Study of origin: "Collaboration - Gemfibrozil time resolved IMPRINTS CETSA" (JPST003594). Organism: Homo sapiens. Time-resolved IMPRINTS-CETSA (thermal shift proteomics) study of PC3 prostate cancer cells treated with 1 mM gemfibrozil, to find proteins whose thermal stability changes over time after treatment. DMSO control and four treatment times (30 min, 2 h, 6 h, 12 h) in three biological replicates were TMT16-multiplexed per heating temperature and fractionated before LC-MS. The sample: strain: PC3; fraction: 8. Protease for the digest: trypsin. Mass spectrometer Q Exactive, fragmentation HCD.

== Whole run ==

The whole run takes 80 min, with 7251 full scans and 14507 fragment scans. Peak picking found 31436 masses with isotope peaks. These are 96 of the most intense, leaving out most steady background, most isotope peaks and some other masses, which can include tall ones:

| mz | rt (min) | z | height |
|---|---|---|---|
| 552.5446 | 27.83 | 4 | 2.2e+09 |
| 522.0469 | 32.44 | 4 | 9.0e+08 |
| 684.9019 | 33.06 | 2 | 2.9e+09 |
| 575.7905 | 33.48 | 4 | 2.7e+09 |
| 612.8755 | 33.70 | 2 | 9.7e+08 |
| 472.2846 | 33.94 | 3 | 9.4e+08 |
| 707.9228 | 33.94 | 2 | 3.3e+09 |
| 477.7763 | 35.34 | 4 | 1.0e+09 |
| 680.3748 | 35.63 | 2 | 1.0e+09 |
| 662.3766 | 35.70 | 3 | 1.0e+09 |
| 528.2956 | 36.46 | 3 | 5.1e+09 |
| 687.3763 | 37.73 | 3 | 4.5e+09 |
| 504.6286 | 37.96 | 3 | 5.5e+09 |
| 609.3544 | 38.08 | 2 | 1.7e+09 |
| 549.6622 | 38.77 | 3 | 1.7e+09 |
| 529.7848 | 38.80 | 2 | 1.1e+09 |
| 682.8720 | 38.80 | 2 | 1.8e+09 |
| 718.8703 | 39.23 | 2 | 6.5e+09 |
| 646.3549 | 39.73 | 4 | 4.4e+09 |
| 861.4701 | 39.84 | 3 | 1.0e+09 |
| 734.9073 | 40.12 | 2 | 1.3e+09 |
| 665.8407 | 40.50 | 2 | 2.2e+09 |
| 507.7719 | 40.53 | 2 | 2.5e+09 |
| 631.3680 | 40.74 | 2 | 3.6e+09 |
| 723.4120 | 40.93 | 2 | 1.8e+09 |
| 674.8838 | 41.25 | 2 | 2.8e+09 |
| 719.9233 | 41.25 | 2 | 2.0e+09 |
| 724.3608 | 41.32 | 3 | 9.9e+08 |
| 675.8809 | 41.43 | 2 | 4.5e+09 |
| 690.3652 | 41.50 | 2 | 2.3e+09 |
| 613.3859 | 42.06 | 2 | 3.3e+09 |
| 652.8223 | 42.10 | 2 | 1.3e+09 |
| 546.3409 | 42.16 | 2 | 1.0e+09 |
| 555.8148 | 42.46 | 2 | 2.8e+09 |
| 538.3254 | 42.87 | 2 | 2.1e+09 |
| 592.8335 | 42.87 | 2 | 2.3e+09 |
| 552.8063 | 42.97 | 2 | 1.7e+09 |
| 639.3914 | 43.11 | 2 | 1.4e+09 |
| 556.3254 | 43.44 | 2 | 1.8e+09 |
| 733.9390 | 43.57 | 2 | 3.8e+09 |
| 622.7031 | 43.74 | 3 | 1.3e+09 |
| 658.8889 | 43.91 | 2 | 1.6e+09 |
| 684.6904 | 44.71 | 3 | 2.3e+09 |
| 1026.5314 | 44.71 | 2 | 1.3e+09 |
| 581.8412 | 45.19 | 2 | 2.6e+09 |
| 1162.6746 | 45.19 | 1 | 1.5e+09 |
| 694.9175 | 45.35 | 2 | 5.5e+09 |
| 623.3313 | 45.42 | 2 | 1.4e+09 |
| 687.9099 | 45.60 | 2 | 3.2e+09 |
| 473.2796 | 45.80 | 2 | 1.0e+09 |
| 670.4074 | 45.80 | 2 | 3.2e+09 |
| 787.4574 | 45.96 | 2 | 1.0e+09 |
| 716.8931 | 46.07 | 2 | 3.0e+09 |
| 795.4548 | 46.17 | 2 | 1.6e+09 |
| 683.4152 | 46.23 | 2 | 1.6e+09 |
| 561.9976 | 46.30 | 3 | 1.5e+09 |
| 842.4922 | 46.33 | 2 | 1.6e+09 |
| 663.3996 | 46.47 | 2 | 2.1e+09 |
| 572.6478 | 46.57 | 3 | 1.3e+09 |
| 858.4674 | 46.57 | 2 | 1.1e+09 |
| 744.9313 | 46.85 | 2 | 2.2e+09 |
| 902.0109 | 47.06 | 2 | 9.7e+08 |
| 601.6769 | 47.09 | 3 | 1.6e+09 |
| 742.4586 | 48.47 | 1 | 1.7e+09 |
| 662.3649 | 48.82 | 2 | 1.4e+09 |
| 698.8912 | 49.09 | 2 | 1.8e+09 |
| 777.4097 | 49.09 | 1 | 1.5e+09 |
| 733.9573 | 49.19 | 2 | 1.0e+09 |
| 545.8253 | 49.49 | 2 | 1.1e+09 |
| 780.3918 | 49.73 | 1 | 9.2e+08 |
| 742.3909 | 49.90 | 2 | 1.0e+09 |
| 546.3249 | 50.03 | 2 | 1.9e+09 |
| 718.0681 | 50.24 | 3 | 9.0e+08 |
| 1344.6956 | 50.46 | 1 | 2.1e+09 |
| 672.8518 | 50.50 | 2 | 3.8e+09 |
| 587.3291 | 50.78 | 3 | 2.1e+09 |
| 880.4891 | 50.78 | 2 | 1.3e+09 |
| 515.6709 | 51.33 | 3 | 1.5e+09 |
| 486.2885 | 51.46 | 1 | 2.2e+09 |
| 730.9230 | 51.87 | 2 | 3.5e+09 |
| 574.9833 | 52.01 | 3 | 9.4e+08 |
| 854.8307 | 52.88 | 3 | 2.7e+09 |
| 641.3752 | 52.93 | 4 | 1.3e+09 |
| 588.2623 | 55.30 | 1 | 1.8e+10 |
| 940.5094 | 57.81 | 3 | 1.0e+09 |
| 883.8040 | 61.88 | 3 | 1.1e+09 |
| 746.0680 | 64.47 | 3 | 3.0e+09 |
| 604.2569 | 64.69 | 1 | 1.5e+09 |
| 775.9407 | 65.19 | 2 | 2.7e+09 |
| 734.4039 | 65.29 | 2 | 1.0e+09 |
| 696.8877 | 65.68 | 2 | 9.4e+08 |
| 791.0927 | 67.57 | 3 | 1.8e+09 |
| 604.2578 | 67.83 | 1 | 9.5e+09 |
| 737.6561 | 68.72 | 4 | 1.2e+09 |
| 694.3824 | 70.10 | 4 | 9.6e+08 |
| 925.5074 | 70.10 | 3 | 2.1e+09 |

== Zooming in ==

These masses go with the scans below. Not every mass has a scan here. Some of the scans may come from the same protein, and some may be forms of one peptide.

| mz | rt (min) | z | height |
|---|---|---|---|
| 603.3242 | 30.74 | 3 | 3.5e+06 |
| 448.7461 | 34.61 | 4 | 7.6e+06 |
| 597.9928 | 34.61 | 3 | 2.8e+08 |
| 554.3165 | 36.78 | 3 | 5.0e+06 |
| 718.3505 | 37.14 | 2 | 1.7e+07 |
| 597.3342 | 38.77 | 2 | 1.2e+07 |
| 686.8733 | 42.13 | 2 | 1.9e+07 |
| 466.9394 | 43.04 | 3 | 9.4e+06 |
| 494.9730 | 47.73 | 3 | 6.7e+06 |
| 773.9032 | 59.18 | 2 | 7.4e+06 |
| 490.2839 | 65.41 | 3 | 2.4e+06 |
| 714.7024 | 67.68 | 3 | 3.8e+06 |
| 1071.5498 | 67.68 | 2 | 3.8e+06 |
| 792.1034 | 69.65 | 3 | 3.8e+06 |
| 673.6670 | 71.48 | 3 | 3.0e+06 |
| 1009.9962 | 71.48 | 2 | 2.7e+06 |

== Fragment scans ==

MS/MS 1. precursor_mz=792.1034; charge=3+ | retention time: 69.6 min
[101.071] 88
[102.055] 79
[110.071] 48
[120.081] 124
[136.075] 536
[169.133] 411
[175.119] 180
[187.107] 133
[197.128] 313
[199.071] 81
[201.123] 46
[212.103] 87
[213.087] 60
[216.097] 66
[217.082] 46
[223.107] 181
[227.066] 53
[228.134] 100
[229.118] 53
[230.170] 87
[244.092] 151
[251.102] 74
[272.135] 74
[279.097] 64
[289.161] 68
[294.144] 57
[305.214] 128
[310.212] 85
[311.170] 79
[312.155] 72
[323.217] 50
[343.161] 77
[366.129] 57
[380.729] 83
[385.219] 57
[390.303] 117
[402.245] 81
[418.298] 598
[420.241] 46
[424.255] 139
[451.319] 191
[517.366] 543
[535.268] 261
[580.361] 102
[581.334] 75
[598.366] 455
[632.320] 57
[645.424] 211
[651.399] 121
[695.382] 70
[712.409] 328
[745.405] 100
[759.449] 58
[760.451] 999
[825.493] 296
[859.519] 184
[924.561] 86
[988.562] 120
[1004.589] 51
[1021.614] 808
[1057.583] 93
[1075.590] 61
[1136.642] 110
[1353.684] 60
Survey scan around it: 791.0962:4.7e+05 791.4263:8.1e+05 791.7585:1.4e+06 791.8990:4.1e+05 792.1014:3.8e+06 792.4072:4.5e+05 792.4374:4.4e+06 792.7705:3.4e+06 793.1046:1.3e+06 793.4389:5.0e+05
Possible identities: {"(tmtpro)-LVQDVESYDPVLNPVLNR": "very high, 99%"}
Source protein: Cytoplasmic dynein 1 heavy chain 1 (DYNC1H1, Q14204)
Explained peaks: {"760.45": "b_4", "1021.61": "y_9", "418.30": "b_1", "517.37": "b_2", "136.08": "immonium Y", "598.37": "y_5", "169.13": "int. PV-CO", "712.41": "y_6", "197.13": "int. PV", "825.49": "y_7", "645.42": "b_3", "859.52": "b_5", "223.11": "int. SY-CO", "175.12": "y_1", "244.09": "int. QD", "424.26": "int. PVLN", "305.21": "cleaved tag", "988.56": "b_6", "390.30": "a_1", "1136.64": "y_10", "228.13": "int. VQ", "1057.58": "b_7-H2O", "101.07": "immonium Q", "212.10": "int. NP", "924.56": "y_8", "310.21": "int. PVL", "402.25": "y_3", "199.07": "int. ES-H2O", "311.17": "int. NPV", "102.06": "immonium E", "343.16": "int. VQD", "581.33": "y_5-NH3", "251.10": "int. SY", "272.14": "y_2-NH3", "312.16": "int. DPV", "695.38": "y_6-NH3", "289.16": "y_2", "216.10": "int. QD-CO", "279.10": "int. YD", "1075.59": "b_7", "213.09": "int. DP", "1353.68": "b_9", "366.13": "int. SYD", "385.22": "y_3-NH3", "229.12": "int. VE", "1004.59": "y_9-NH3", "201.12": "int. VE-CO", "217.08": "int. ES"}

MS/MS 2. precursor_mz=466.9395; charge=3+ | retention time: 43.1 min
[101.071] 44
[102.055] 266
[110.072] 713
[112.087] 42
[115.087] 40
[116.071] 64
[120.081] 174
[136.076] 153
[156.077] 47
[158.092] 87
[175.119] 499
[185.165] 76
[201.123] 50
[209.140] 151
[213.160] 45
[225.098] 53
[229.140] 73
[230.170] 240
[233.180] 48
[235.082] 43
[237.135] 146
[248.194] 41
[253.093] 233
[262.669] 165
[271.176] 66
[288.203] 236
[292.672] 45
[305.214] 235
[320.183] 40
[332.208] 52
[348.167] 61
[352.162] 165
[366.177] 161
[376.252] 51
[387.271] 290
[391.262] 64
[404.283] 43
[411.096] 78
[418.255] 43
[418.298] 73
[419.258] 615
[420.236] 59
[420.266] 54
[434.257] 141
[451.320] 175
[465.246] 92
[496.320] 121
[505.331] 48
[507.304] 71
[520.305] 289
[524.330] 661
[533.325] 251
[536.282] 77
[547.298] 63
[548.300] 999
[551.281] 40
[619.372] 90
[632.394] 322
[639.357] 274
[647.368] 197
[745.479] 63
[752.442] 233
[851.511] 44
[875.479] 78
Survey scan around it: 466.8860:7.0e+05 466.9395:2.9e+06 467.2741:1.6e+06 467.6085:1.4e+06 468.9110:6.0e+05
Possible identities: {"(tmtpro)-NEVLDHVLR": "very high, 99%"}
Source protein: Cytoplasmic dynein 1 heavy chain 1 (DYNC1H1, Q14204)
Explained peaks: {"548.30": "b_2", "110.07": "immonium H", "524.33": "y_4", "419.26": "b_1", "175.12": "y_1", "387.27": "y_3", "520.31": "a_2", "639.36": "y_5", "102.06": "immonium E", "288.20": "y_2", "305.21": "cleaved tag", "752.44": "y_6", "253.09": "int. DH", "647.37": "b_3", "262.67": "y_4^2", "352.16": "int. DHV", "366.18": "int. LDH", "209.14": "int. HV-CO", "237.14": "int. HV", "465.25": "int. VLDH", "619.37": "a_3", "158.09": "y_1-NH3", "875.48": "b_5", "185.17": "int. VL-CO", "507.30": "y_4-NH3", "271.18": "y_2-NH3", "391.26": "a_1", "547.30": "b_7-H2O^2", "225.10": "int. DH-CO", "213.16": "int. VL", "851.51": "y_7", "112.09": "immonium R-NH3", "320.18": "y_5^2"}

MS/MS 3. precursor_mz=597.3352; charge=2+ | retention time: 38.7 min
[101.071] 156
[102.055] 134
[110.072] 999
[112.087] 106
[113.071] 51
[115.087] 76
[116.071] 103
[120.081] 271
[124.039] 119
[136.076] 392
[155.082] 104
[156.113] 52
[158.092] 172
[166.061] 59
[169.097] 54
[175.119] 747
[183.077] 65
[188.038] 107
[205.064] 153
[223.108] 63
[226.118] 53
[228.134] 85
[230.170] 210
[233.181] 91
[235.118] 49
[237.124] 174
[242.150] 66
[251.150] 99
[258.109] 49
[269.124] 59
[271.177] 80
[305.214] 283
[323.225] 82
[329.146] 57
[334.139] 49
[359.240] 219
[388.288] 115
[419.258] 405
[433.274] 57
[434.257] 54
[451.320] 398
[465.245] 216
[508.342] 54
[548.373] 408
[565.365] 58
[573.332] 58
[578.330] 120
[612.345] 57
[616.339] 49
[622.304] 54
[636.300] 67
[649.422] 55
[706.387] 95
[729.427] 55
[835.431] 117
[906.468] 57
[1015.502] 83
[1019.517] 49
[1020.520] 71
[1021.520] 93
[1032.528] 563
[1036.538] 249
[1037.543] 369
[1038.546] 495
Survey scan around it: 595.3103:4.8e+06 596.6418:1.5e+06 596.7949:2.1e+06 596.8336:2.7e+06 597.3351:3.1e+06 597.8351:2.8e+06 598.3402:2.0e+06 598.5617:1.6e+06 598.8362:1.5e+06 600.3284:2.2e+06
Possible identities: {"(tmtpro)-C(cam)IQEALR": "very high, 99%"}
Source protein: Cytoplasmic dynein 1 heavy chain 1 (DYNC1H1, Q14204)
Explained peaks: {"175.12": "y_1", "305.21": "cleaved tag", "359.24": "y_3", "465.25": "b_1", "158.09": "y_1-NH3", "101.07": "immonium Q", "102.06": "immonium E", "578.33": "b_2", "835.43": "b_4", "112.09": "immonium R-NH3", "706.39": "b_3", "271.18": "y_2-NH3", "906.47": "b_5", "729.43": "y_6", "616.34": "y_5"}

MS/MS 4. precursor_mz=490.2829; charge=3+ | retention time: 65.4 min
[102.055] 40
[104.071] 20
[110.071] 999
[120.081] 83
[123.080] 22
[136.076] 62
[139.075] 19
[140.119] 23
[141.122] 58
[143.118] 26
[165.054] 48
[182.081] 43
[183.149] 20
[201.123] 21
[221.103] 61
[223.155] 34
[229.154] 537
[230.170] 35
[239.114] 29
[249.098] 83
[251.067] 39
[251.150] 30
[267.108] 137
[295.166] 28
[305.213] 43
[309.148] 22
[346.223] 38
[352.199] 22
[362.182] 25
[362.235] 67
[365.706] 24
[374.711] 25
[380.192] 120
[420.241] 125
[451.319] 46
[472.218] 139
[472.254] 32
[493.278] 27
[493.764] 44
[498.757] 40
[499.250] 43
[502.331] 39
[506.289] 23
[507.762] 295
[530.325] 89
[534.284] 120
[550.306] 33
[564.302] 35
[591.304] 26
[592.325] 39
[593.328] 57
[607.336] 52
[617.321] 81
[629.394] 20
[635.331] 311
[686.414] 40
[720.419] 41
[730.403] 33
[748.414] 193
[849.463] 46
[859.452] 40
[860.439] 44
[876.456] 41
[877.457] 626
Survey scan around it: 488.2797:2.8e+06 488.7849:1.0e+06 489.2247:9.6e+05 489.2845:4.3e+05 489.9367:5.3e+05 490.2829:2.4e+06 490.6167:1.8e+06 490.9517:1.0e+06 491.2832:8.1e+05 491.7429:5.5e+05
Possible identities: {"(tmtpro)-DNTIEHLLPL": "very high, 99%"}
Source protein: Serine/threonine-protein phosphatase 2A 65 kDa regulatory subunit A alpha isoform (PPP2R1A, P30153)
Explained peaks: {"110.07": "immonium H", "877.46": "b_5", "229.15": "y_2", "635.33": "b_3", "507.76": "b_6^2", "748.41": "b_4", "267.11": "int. EH", "420.24": "b_1", "380.19": "int. IEH", "534.28": "b_2", "249.10": "int. EH-H2O", "617.32": "b_3-H2O", "607.34": "a_3", "849.46": "a_5", "860.44": "b_5-NH3", "499.25": "b_6-NH3^2", "305.21": "cleaved tag", "720.42": "a_4", "102.06": "immonium E", "498.76": "b_6-H2O^2", "859.45": "b_5-H2O", "564.30": "b_7^2", "223.16": "int. HL-CO", "730.40": "b_4-H2O", "251.15": "int. HL", "239.11": "int. EH-CO", "493.28": "int. IEHL", "362.18": "int. IEH-H2O", "506.29": "a_2"}

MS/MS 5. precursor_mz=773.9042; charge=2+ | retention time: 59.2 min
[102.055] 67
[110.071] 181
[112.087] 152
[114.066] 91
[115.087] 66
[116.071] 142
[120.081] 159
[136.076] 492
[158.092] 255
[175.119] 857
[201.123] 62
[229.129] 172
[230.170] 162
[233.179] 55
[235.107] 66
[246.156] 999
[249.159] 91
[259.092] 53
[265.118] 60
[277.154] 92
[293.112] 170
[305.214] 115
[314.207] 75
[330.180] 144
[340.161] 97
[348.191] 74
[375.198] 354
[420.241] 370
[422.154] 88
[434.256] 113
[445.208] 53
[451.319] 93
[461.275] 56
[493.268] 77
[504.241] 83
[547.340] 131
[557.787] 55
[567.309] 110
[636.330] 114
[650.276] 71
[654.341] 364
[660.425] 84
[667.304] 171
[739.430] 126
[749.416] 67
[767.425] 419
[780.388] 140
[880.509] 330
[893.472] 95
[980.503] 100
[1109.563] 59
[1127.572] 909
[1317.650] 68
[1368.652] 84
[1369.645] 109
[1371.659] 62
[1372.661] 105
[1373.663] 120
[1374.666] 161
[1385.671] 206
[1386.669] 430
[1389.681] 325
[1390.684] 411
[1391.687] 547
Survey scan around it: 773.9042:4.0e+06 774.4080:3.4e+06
Possible identities: {"(tmtpro)-DFSLLYEEAR": "very high, 99%"}
Source protein: BTB/POZ domain-containing protein KCTD15 (KCTD15, Q96SI1)
Explained peaks: {"246.16": "y_2", "1127.57": "y_9", "175.12": "y_1", "136.08": "immonium Y", "767.43": "b_4", "420.24": "b_1", "654.34": "b_3", "375.20": "y_3", "880.51": "b_5", "158.09": "y_1-NH3", "229.13": "y_2-NH3", "667.30": "y_5", "293.11": "int. YE", "120.08": "immonium F", "112.09": "immonium R-NH3", "330.18": "int. FSL-H2O", "780.39": "y_6", "739.43": "a_4", "305.21": "cleaved tag", "636.33": "b_3-H2O", "567.31": "b_2", "980.50": "y_8", "893.47": "y_7", "277.15": "int. LY", "249.16": "int. LY-CO", "422.15": "int. YEE", "504.24": "y_4", "314.21": "int. SLL", "348.19": "int. FSL", "650.28": "y_5-NH3", "102.06": "immonium E", "749.42": "b_4-H2O", "235.11": "int. FS", "201.12": "int. SL", "265.12": "int. YE-CO", "1109.56": "y_9-H2O", "461.28": "int. FSLL", "259.09": "int. EE"}

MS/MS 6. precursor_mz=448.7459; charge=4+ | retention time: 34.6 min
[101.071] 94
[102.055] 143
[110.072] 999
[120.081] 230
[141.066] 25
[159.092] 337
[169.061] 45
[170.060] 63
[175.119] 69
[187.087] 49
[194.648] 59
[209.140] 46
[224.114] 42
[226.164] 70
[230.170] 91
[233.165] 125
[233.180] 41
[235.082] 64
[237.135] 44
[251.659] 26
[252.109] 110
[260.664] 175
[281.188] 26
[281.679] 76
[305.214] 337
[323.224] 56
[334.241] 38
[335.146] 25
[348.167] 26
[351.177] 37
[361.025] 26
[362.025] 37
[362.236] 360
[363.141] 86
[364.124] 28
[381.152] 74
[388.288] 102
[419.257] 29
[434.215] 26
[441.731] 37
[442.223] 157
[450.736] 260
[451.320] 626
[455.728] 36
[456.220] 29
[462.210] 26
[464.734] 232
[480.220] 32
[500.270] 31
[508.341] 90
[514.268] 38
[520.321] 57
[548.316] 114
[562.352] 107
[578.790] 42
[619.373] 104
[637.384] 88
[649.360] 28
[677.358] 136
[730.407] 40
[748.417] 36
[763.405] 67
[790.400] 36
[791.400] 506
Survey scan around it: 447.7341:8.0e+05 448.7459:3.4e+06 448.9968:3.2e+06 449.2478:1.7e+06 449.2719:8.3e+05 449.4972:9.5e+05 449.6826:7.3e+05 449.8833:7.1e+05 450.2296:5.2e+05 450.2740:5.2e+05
Possible identities: {"(tmtpro)-GWENHVEGQK(tmtpro)": "very high, 99%"}
Source protein: Cytoplasmic dynein 1 heavy chain 1 (DYNC1H1, Q14204)
Explained peaks: {"110.07": "immonium H", "451.32": "y_1", "791.40": "b_4", "362.24": "b_1", "159.09": "immonium W", "305.21": "cleaved tag", "464.73": "b_5^2", "102.06": "immonium E", "677.36": "b_3", "548.32": "b_2", "252.11": "int. NH", "562.35": "y_2-NH3", "619.37": "y_3-NH3", "101.07": "immonium Q", "363.14": "int. ENH-H2O", "281.68": "y_2-NH3^2", "381.15": "int. ENH", "226.16": "y_1^2", "763.41": "a_4", "520.32": "a_2", "209.14": "int. HV-CO", "237.14": "int. HV", "578.79": "b_7^2", "224.11": "int. NH-CO", "334.24": "a_1", "514.27": "b_6^2", "351.18": "int. NHV", "748.42": "y_4-NH3", "455.73": "b_5-H2O^2", "480.22": "int. ENHV", "456.22": "b_5-NH3^2", "649.36": "a_3"}

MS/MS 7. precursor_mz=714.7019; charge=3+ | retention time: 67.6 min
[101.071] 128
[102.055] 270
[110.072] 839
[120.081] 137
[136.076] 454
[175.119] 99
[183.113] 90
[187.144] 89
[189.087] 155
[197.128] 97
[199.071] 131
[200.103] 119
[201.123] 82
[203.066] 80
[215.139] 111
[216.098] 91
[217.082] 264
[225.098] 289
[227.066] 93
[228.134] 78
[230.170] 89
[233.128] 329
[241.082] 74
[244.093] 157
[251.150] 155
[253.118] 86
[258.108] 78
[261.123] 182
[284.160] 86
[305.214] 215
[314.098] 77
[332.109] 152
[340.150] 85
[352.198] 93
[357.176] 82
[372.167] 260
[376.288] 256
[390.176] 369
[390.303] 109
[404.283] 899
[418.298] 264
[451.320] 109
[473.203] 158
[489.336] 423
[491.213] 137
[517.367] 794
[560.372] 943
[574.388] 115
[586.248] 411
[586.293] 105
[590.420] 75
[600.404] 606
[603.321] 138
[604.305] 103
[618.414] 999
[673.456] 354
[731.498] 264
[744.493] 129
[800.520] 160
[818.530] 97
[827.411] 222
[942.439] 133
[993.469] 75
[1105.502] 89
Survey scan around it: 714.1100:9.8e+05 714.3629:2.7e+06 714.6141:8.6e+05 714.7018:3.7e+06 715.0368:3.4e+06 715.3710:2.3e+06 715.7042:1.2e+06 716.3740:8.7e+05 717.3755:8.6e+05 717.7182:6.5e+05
Possible identities: {"(tmtpro)-VLTLSEDSPYETLHSF": "very high, 99%"}
Source protein: Cytoplasmic dynein 1 heavy chain 1 (DYNC1H1, Q14204)
Explained peaks: {"618.41": "b_3", "404.28": "b_1", "110.07": "immonium H", "517.37": "b_2", "600.40": "b_3-H2O", "136.08": "immonium Y", "390.18": "y_3", "233.13": "int. PY-CO", "225.10": "int. HS", "102.06": "immonium E", "217.08": "int. SE", "731.50": "b_4", "372.17": "y_3-H2O", "376.29": "a_1", "305.21": "cleaved tag", "261.12": "int. PY", "800.52": "b_5-H2O", "251.15": "int. LH", "189.09": "int. SE-CO", "332.11": "int. SED", "120.08": "immonium F", "491.21": "int. PYET", "199.07": "int. SE-H2O", "215.14": "int. LT", "586.29": "y_5-H2O", "604.31": "y_5", "818.53": "b_5", "197.13": "int. LT-H2O", "352.20": "int. TLH", "183.11": "int. LS-H2O", "187.14": "int. LT-CO", "253.12": "y_2", "201.12": "int. LS", "203.07": "int. DS", "314.10": "int. SED-H2O", "590.42": "a_3", "993.47": "y_8"}

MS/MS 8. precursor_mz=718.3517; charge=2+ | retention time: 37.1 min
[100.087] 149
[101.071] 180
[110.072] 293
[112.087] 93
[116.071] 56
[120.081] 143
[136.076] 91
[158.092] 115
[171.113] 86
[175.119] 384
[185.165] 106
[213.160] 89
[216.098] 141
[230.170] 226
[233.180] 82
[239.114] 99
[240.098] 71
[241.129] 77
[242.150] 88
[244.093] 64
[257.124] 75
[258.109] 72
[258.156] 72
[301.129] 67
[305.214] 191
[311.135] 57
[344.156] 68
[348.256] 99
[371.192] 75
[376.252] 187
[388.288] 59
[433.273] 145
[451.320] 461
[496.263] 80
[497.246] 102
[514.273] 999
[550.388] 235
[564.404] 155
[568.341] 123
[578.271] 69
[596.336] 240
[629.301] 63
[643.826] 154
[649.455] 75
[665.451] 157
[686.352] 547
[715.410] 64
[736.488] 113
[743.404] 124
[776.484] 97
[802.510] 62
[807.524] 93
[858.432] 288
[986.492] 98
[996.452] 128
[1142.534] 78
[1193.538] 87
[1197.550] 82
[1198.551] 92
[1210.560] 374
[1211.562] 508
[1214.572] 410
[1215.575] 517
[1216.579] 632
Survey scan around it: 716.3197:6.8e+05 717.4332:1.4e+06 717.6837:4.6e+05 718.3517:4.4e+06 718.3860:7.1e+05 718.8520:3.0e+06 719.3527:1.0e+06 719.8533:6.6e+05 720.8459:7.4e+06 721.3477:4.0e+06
Possible identities: {"(tmtpro)-AGYFDQQM(ox)R": "very high, 99%"}
Source protein: Cytoplasmic dynein 1 heavy chain 1 (DYNC1H1, Q14204)
Explained peaks: {"514.27": "y_4-CH4SO", "686.35": "p-CH4SO^2", "175.12": "y_1", "858.43": "b_5", "596.34": "b_3", "305.21": "cleaved tag", "376.25": "b_1", "101.07": "immonium Q", "433.27": "b_2", "120.08": "immonium F", "996.45": "y_8-CH4SO", "743.40": "b_4", "568.34": "a_3", "158.09": "y_1-NH3", "348.26": "a_1", "986.49": "b_6", "112.09": "immonium R-NH3", "136.08": "immonium Y", "258.16": "y_2-CH4SO", "578.27": "y_4", "715.41": "a_4", "629.30": "y_5-CH4SO"}

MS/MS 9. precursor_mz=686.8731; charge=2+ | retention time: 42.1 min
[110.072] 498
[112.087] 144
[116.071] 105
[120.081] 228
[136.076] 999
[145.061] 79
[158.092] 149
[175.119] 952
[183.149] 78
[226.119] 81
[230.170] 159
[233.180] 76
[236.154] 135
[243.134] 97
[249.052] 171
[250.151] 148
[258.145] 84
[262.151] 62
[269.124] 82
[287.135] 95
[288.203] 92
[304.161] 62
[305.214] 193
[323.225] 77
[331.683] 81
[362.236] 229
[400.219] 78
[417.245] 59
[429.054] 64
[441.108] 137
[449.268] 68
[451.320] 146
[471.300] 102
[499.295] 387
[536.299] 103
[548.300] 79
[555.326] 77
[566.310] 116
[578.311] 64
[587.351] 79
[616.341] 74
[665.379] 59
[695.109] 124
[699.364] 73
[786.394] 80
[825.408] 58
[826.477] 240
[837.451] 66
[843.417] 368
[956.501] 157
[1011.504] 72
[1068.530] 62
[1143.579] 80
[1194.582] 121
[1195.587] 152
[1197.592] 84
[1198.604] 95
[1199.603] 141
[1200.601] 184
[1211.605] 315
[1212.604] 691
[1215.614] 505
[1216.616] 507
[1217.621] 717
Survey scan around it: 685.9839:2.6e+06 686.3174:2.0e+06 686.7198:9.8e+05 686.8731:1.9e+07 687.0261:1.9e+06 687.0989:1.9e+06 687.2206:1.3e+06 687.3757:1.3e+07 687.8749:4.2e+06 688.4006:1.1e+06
Possible identities: {"(tmtpro)-GSSYSGLLER": "very high, 99%"}
Source protein: NAD kinase 2, mitochondrial (NADK2, Q4G0N4)
Explained peaks: {"136.08": "immonium Y", "175.12": "y_1", "843.42": "b_6", "362.24": "b_1", "305.21": "cleaved tag", "956.50": "b_7", "158.09": "y_1-NH3", "112.09": "immonium R-NH3", "536.30": "b_3", "287.14": "y_2-NH3", "258.15": "int. SGL", "786.39": "b_5", "587.35": "y_5", "400.22": "y_3-NH3", "699.36": "b_4", "1011.50": "y_9", "449.27": "b_2", "837.45": "y_7", "304.16": "y_2", "417.25": "y_3", "825.41": "b_6-H2O"}

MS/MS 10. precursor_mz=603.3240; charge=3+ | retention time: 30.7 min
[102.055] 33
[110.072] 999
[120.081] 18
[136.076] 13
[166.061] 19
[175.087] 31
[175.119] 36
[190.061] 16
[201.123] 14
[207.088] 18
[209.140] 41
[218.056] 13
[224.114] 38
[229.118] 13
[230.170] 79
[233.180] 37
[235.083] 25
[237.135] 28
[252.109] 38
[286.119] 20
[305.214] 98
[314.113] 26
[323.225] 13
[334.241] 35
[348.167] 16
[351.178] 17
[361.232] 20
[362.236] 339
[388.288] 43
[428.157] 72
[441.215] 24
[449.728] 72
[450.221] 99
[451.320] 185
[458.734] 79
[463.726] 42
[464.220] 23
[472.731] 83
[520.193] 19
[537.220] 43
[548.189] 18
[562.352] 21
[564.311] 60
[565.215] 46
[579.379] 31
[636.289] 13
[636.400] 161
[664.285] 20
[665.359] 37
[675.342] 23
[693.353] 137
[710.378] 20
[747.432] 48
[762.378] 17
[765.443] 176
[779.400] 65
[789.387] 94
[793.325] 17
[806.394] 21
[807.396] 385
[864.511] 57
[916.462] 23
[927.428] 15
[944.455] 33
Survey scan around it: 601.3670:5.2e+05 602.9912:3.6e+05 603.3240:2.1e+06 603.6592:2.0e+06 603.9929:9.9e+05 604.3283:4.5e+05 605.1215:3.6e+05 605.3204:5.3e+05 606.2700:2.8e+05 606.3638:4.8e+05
Compared with scan 6, the neutral mass is about 16.00 Da heavier. The peaks in common include scan 6's b_1 and y_1. Shifted by that mass, divided by the ion's charge: scan 6's b_2 to 564.31, b_3 to 693.35, b_4 to 807.40, b_5^2 to 472.73.
Possible identities: {"(tmtpro)-GW(ox)ENHVEGQK(tmtpro)": "high, 90%"}
Source protein: Cytoplasmic dynein 1 heavy chain 1 (DYNC1H1, Q14204)
Explained peaks: {"110.07": "immonium H", "807.40": "b_4", "362.24": "b_1", "451.32": "y_1", "765.44": "y_4", "636.40": "y_3", "693.35": "b_3", "305.21": "cleaved tag", "789.39": "b_4-H2O", "472.73": "b_5^2", "779.40": "a_4", "564.31": "b_2", "864.51": "y_5", "747.43": "y_4-H2O", "463.73": "b_5-H2O^2", "209.14": "int. HV-CO", "252.11": "int. NH", "224.11": "int. NH-CO", "665.36": "a_3", "334.24": "a_1", "102.06": "immonium E", "944.46": "b_5", "579.38": "y_2", "237.14": "int. HV", "675.34": "b_3-H2O", "916.46": "a_5", "464.22": "b_5-NH3^2", "562.35": "y_2-NH3", "351.18": "int. NHV", "927.43": "b_5-NH3", "201.12": "int. VE-CO", "229.12": "int. VE"}

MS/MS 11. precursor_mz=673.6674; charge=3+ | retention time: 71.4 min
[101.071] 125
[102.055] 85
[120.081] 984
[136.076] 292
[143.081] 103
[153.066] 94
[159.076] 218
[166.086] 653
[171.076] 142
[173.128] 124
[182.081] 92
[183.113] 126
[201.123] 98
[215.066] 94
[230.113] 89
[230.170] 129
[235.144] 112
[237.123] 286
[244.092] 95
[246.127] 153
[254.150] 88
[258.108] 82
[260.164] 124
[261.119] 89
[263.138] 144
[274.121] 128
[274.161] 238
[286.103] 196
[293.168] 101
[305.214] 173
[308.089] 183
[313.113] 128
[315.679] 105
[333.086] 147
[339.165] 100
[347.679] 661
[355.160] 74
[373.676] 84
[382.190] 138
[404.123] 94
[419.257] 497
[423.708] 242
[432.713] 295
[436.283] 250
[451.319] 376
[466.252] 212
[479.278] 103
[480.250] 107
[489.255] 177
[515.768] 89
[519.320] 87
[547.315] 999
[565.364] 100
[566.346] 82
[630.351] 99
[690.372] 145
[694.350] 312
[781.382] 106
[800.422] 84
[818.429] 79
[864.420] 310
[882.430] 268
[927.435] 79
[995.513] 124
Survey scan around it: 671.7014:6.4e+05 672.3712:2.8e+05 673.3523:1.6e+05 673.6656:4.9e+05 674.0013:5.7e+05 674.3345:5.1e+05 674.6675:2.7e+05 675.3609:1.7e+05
Possible identities: {"(tmtpro)-NQM(ox)STIAGDC(cam)LLSAAF": "very high, 99%"}
Source protein: Cytoplasmic dynein 1 heavy chain 1 (DYNC1H1, Q14204)
Explained peaks: {"547.32": "b_2", "120.08": "immonium F", "166.09": "y_1", "419.26": "b_1", "694.35": "b_3", "864.42": "b_5-H2O", "237.12": "y_2", "882.43": "b_5", "305.21": "cleaved tag", "333.09": "int. GDC(cam)", "101.07": "immonium Q", "995.51": "b_6", "781.38": "b_4", "630.35": "b_3-CH4SO", "244.09": "int. AGD", "404.12": "int. AGDC(cam)", "230.11": "int. SAA", "519.32": "a_2", "818.43": "b_5-CH4SO"}

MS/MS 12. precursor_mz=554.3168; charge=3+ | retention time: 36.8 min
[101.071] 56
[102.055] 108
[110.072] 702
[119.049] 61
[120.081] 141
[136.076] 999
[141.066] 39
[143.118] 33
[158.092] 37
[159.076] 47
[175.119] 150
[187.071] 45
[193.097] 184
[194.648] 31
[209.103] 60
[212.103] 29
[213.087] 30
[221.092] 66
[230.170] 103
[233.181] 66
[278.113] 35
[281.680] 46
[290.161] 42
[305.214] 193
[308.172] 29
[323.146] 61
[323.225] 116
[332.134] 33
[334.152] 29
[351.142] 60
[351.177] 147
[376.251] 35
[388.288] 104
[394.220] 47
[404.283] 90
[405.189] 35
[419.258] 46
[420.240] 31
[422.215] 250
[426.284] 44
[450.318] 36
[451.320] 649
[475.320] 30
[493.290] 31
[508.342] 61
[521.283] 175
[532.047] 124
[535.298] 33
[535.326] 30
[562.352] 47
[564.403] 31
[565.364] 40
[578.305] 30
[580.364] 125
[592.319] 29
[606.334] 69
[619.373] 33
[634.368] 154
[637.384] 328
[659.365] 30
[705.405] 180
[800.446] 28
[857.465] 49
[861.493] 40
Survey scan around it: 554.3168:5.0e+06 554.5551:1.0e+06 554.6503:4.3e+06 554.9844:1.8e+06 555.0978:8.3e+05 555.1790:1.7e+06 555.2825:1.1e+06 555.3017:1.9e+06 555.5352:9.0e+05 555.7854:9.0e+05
Possible identities: {"VNHAVLAVGYGEK(tmtpro)": "very high, 99%"}
Source protein: Pro-cathepsin H (CTSH, P09668)
Explained peaks: {"136.08": "immonium Y", "110.07": "immonium H", "451.32": "y_1", "637.38": "y_3", "422.22": "b_4", "305.21": "cleaved tag", "193.10": "int. GY-CO", "705.41": "b_7", "521.28": "b_5", "634.37": "b_6", "351.18": "b_3", "580.36": "y_2", "102.06": "immonium E", "221.09": "int. GY", "323.15": "int. NHA", "209.10": "int. HA", "857.47": "y_5", "159.08": "int. GE-CO", "394.22": "a_4", "562.35": "y_2-H2O", "281.68": "y_2-H2O^2", "187.07": "int. GE", "861.49": "b_9", "278.11": "int. GYG", "405.19": "b_4-NH3", "619.37": "y_3-H2O", "493.29": "a_5", "308.17": "int. HAV", "334.15": "b_3-NH3", "800.45": "y_4"}

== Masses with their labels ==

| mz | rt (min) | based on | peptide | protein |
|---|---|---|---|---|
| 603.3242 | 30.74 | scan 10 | (tmtpro)-GW(ox)ENHVEGQK(tmtpro) | DYNC1H1 |
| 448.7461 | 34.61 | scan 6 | (tmtpro)-GWENHVEGQK(tmtpro) | DYNC1H1 |
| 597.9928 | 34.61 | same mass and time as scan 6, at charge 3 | (tmtpro)-GWENHVEGQK(tmtpro) | DYNC1H1 |
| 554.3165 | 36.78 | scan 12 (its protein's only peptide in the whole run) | VNHAVLAVGYGEK(tmtpro) | CTSH (rests on one peptide) |
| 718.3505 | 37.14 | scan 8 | (tmtpro)-AGYFDQQM(ox)R | DYNC1H1 |
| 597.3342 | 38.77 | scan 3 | (tmtpro)-C(cam)IQEALR | DYNC1H1 |
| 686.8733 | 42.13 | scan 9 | (tmtpro)-GSSYSGLLER | NADK2 |
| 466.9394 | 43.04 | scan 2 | (tmtpro)-NEVLDHVLR | DYNC1H1 |
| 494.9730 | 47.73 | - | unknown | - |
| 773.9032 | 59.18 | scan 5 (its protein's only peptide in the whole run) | (tmtpro)-DFSLLYEEAR | KCTD15 (rests on one peptide) |
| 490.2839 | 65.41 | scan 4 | (tmtpro)-DNTIEHLLPL | PPP2R1A |
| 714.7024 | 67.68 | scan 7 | (tmtpro)-VLTLSEDSPYETLHSF | DYNC1H1 |
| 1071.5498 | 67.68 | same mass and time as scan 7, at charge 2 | (tmtpro)-VLTLSEDSPYETLHSF | DYNC1H1 |
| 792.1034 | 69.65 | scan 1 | (tmtpro)-LVQDVESYDPVLNPVLNR | DYNC1H1 |
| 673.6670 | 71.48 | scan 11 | (tmtpro)-NQM(ox)STIAGDC(cam)LLSAAF | DYNC1H1 |
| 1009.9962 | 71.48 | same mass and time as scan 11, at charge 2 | (tmtpro)-NQM(ox)STIAGDC(cam)LLSAAF | DYNC1H1 |

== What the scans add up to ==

- Scans 1, 2, 3, 6, 7, 8, 10 and 11: 7 peptides of Cytoplasmic dynein 1 heavy chain 1 (DYNC1H1, Q14204). These scans cover residues 137-152, 672-681, 1977-1983, 2913-2921, 3498-3513, 3517-3525 and 3634-3651 of its 4646 residues.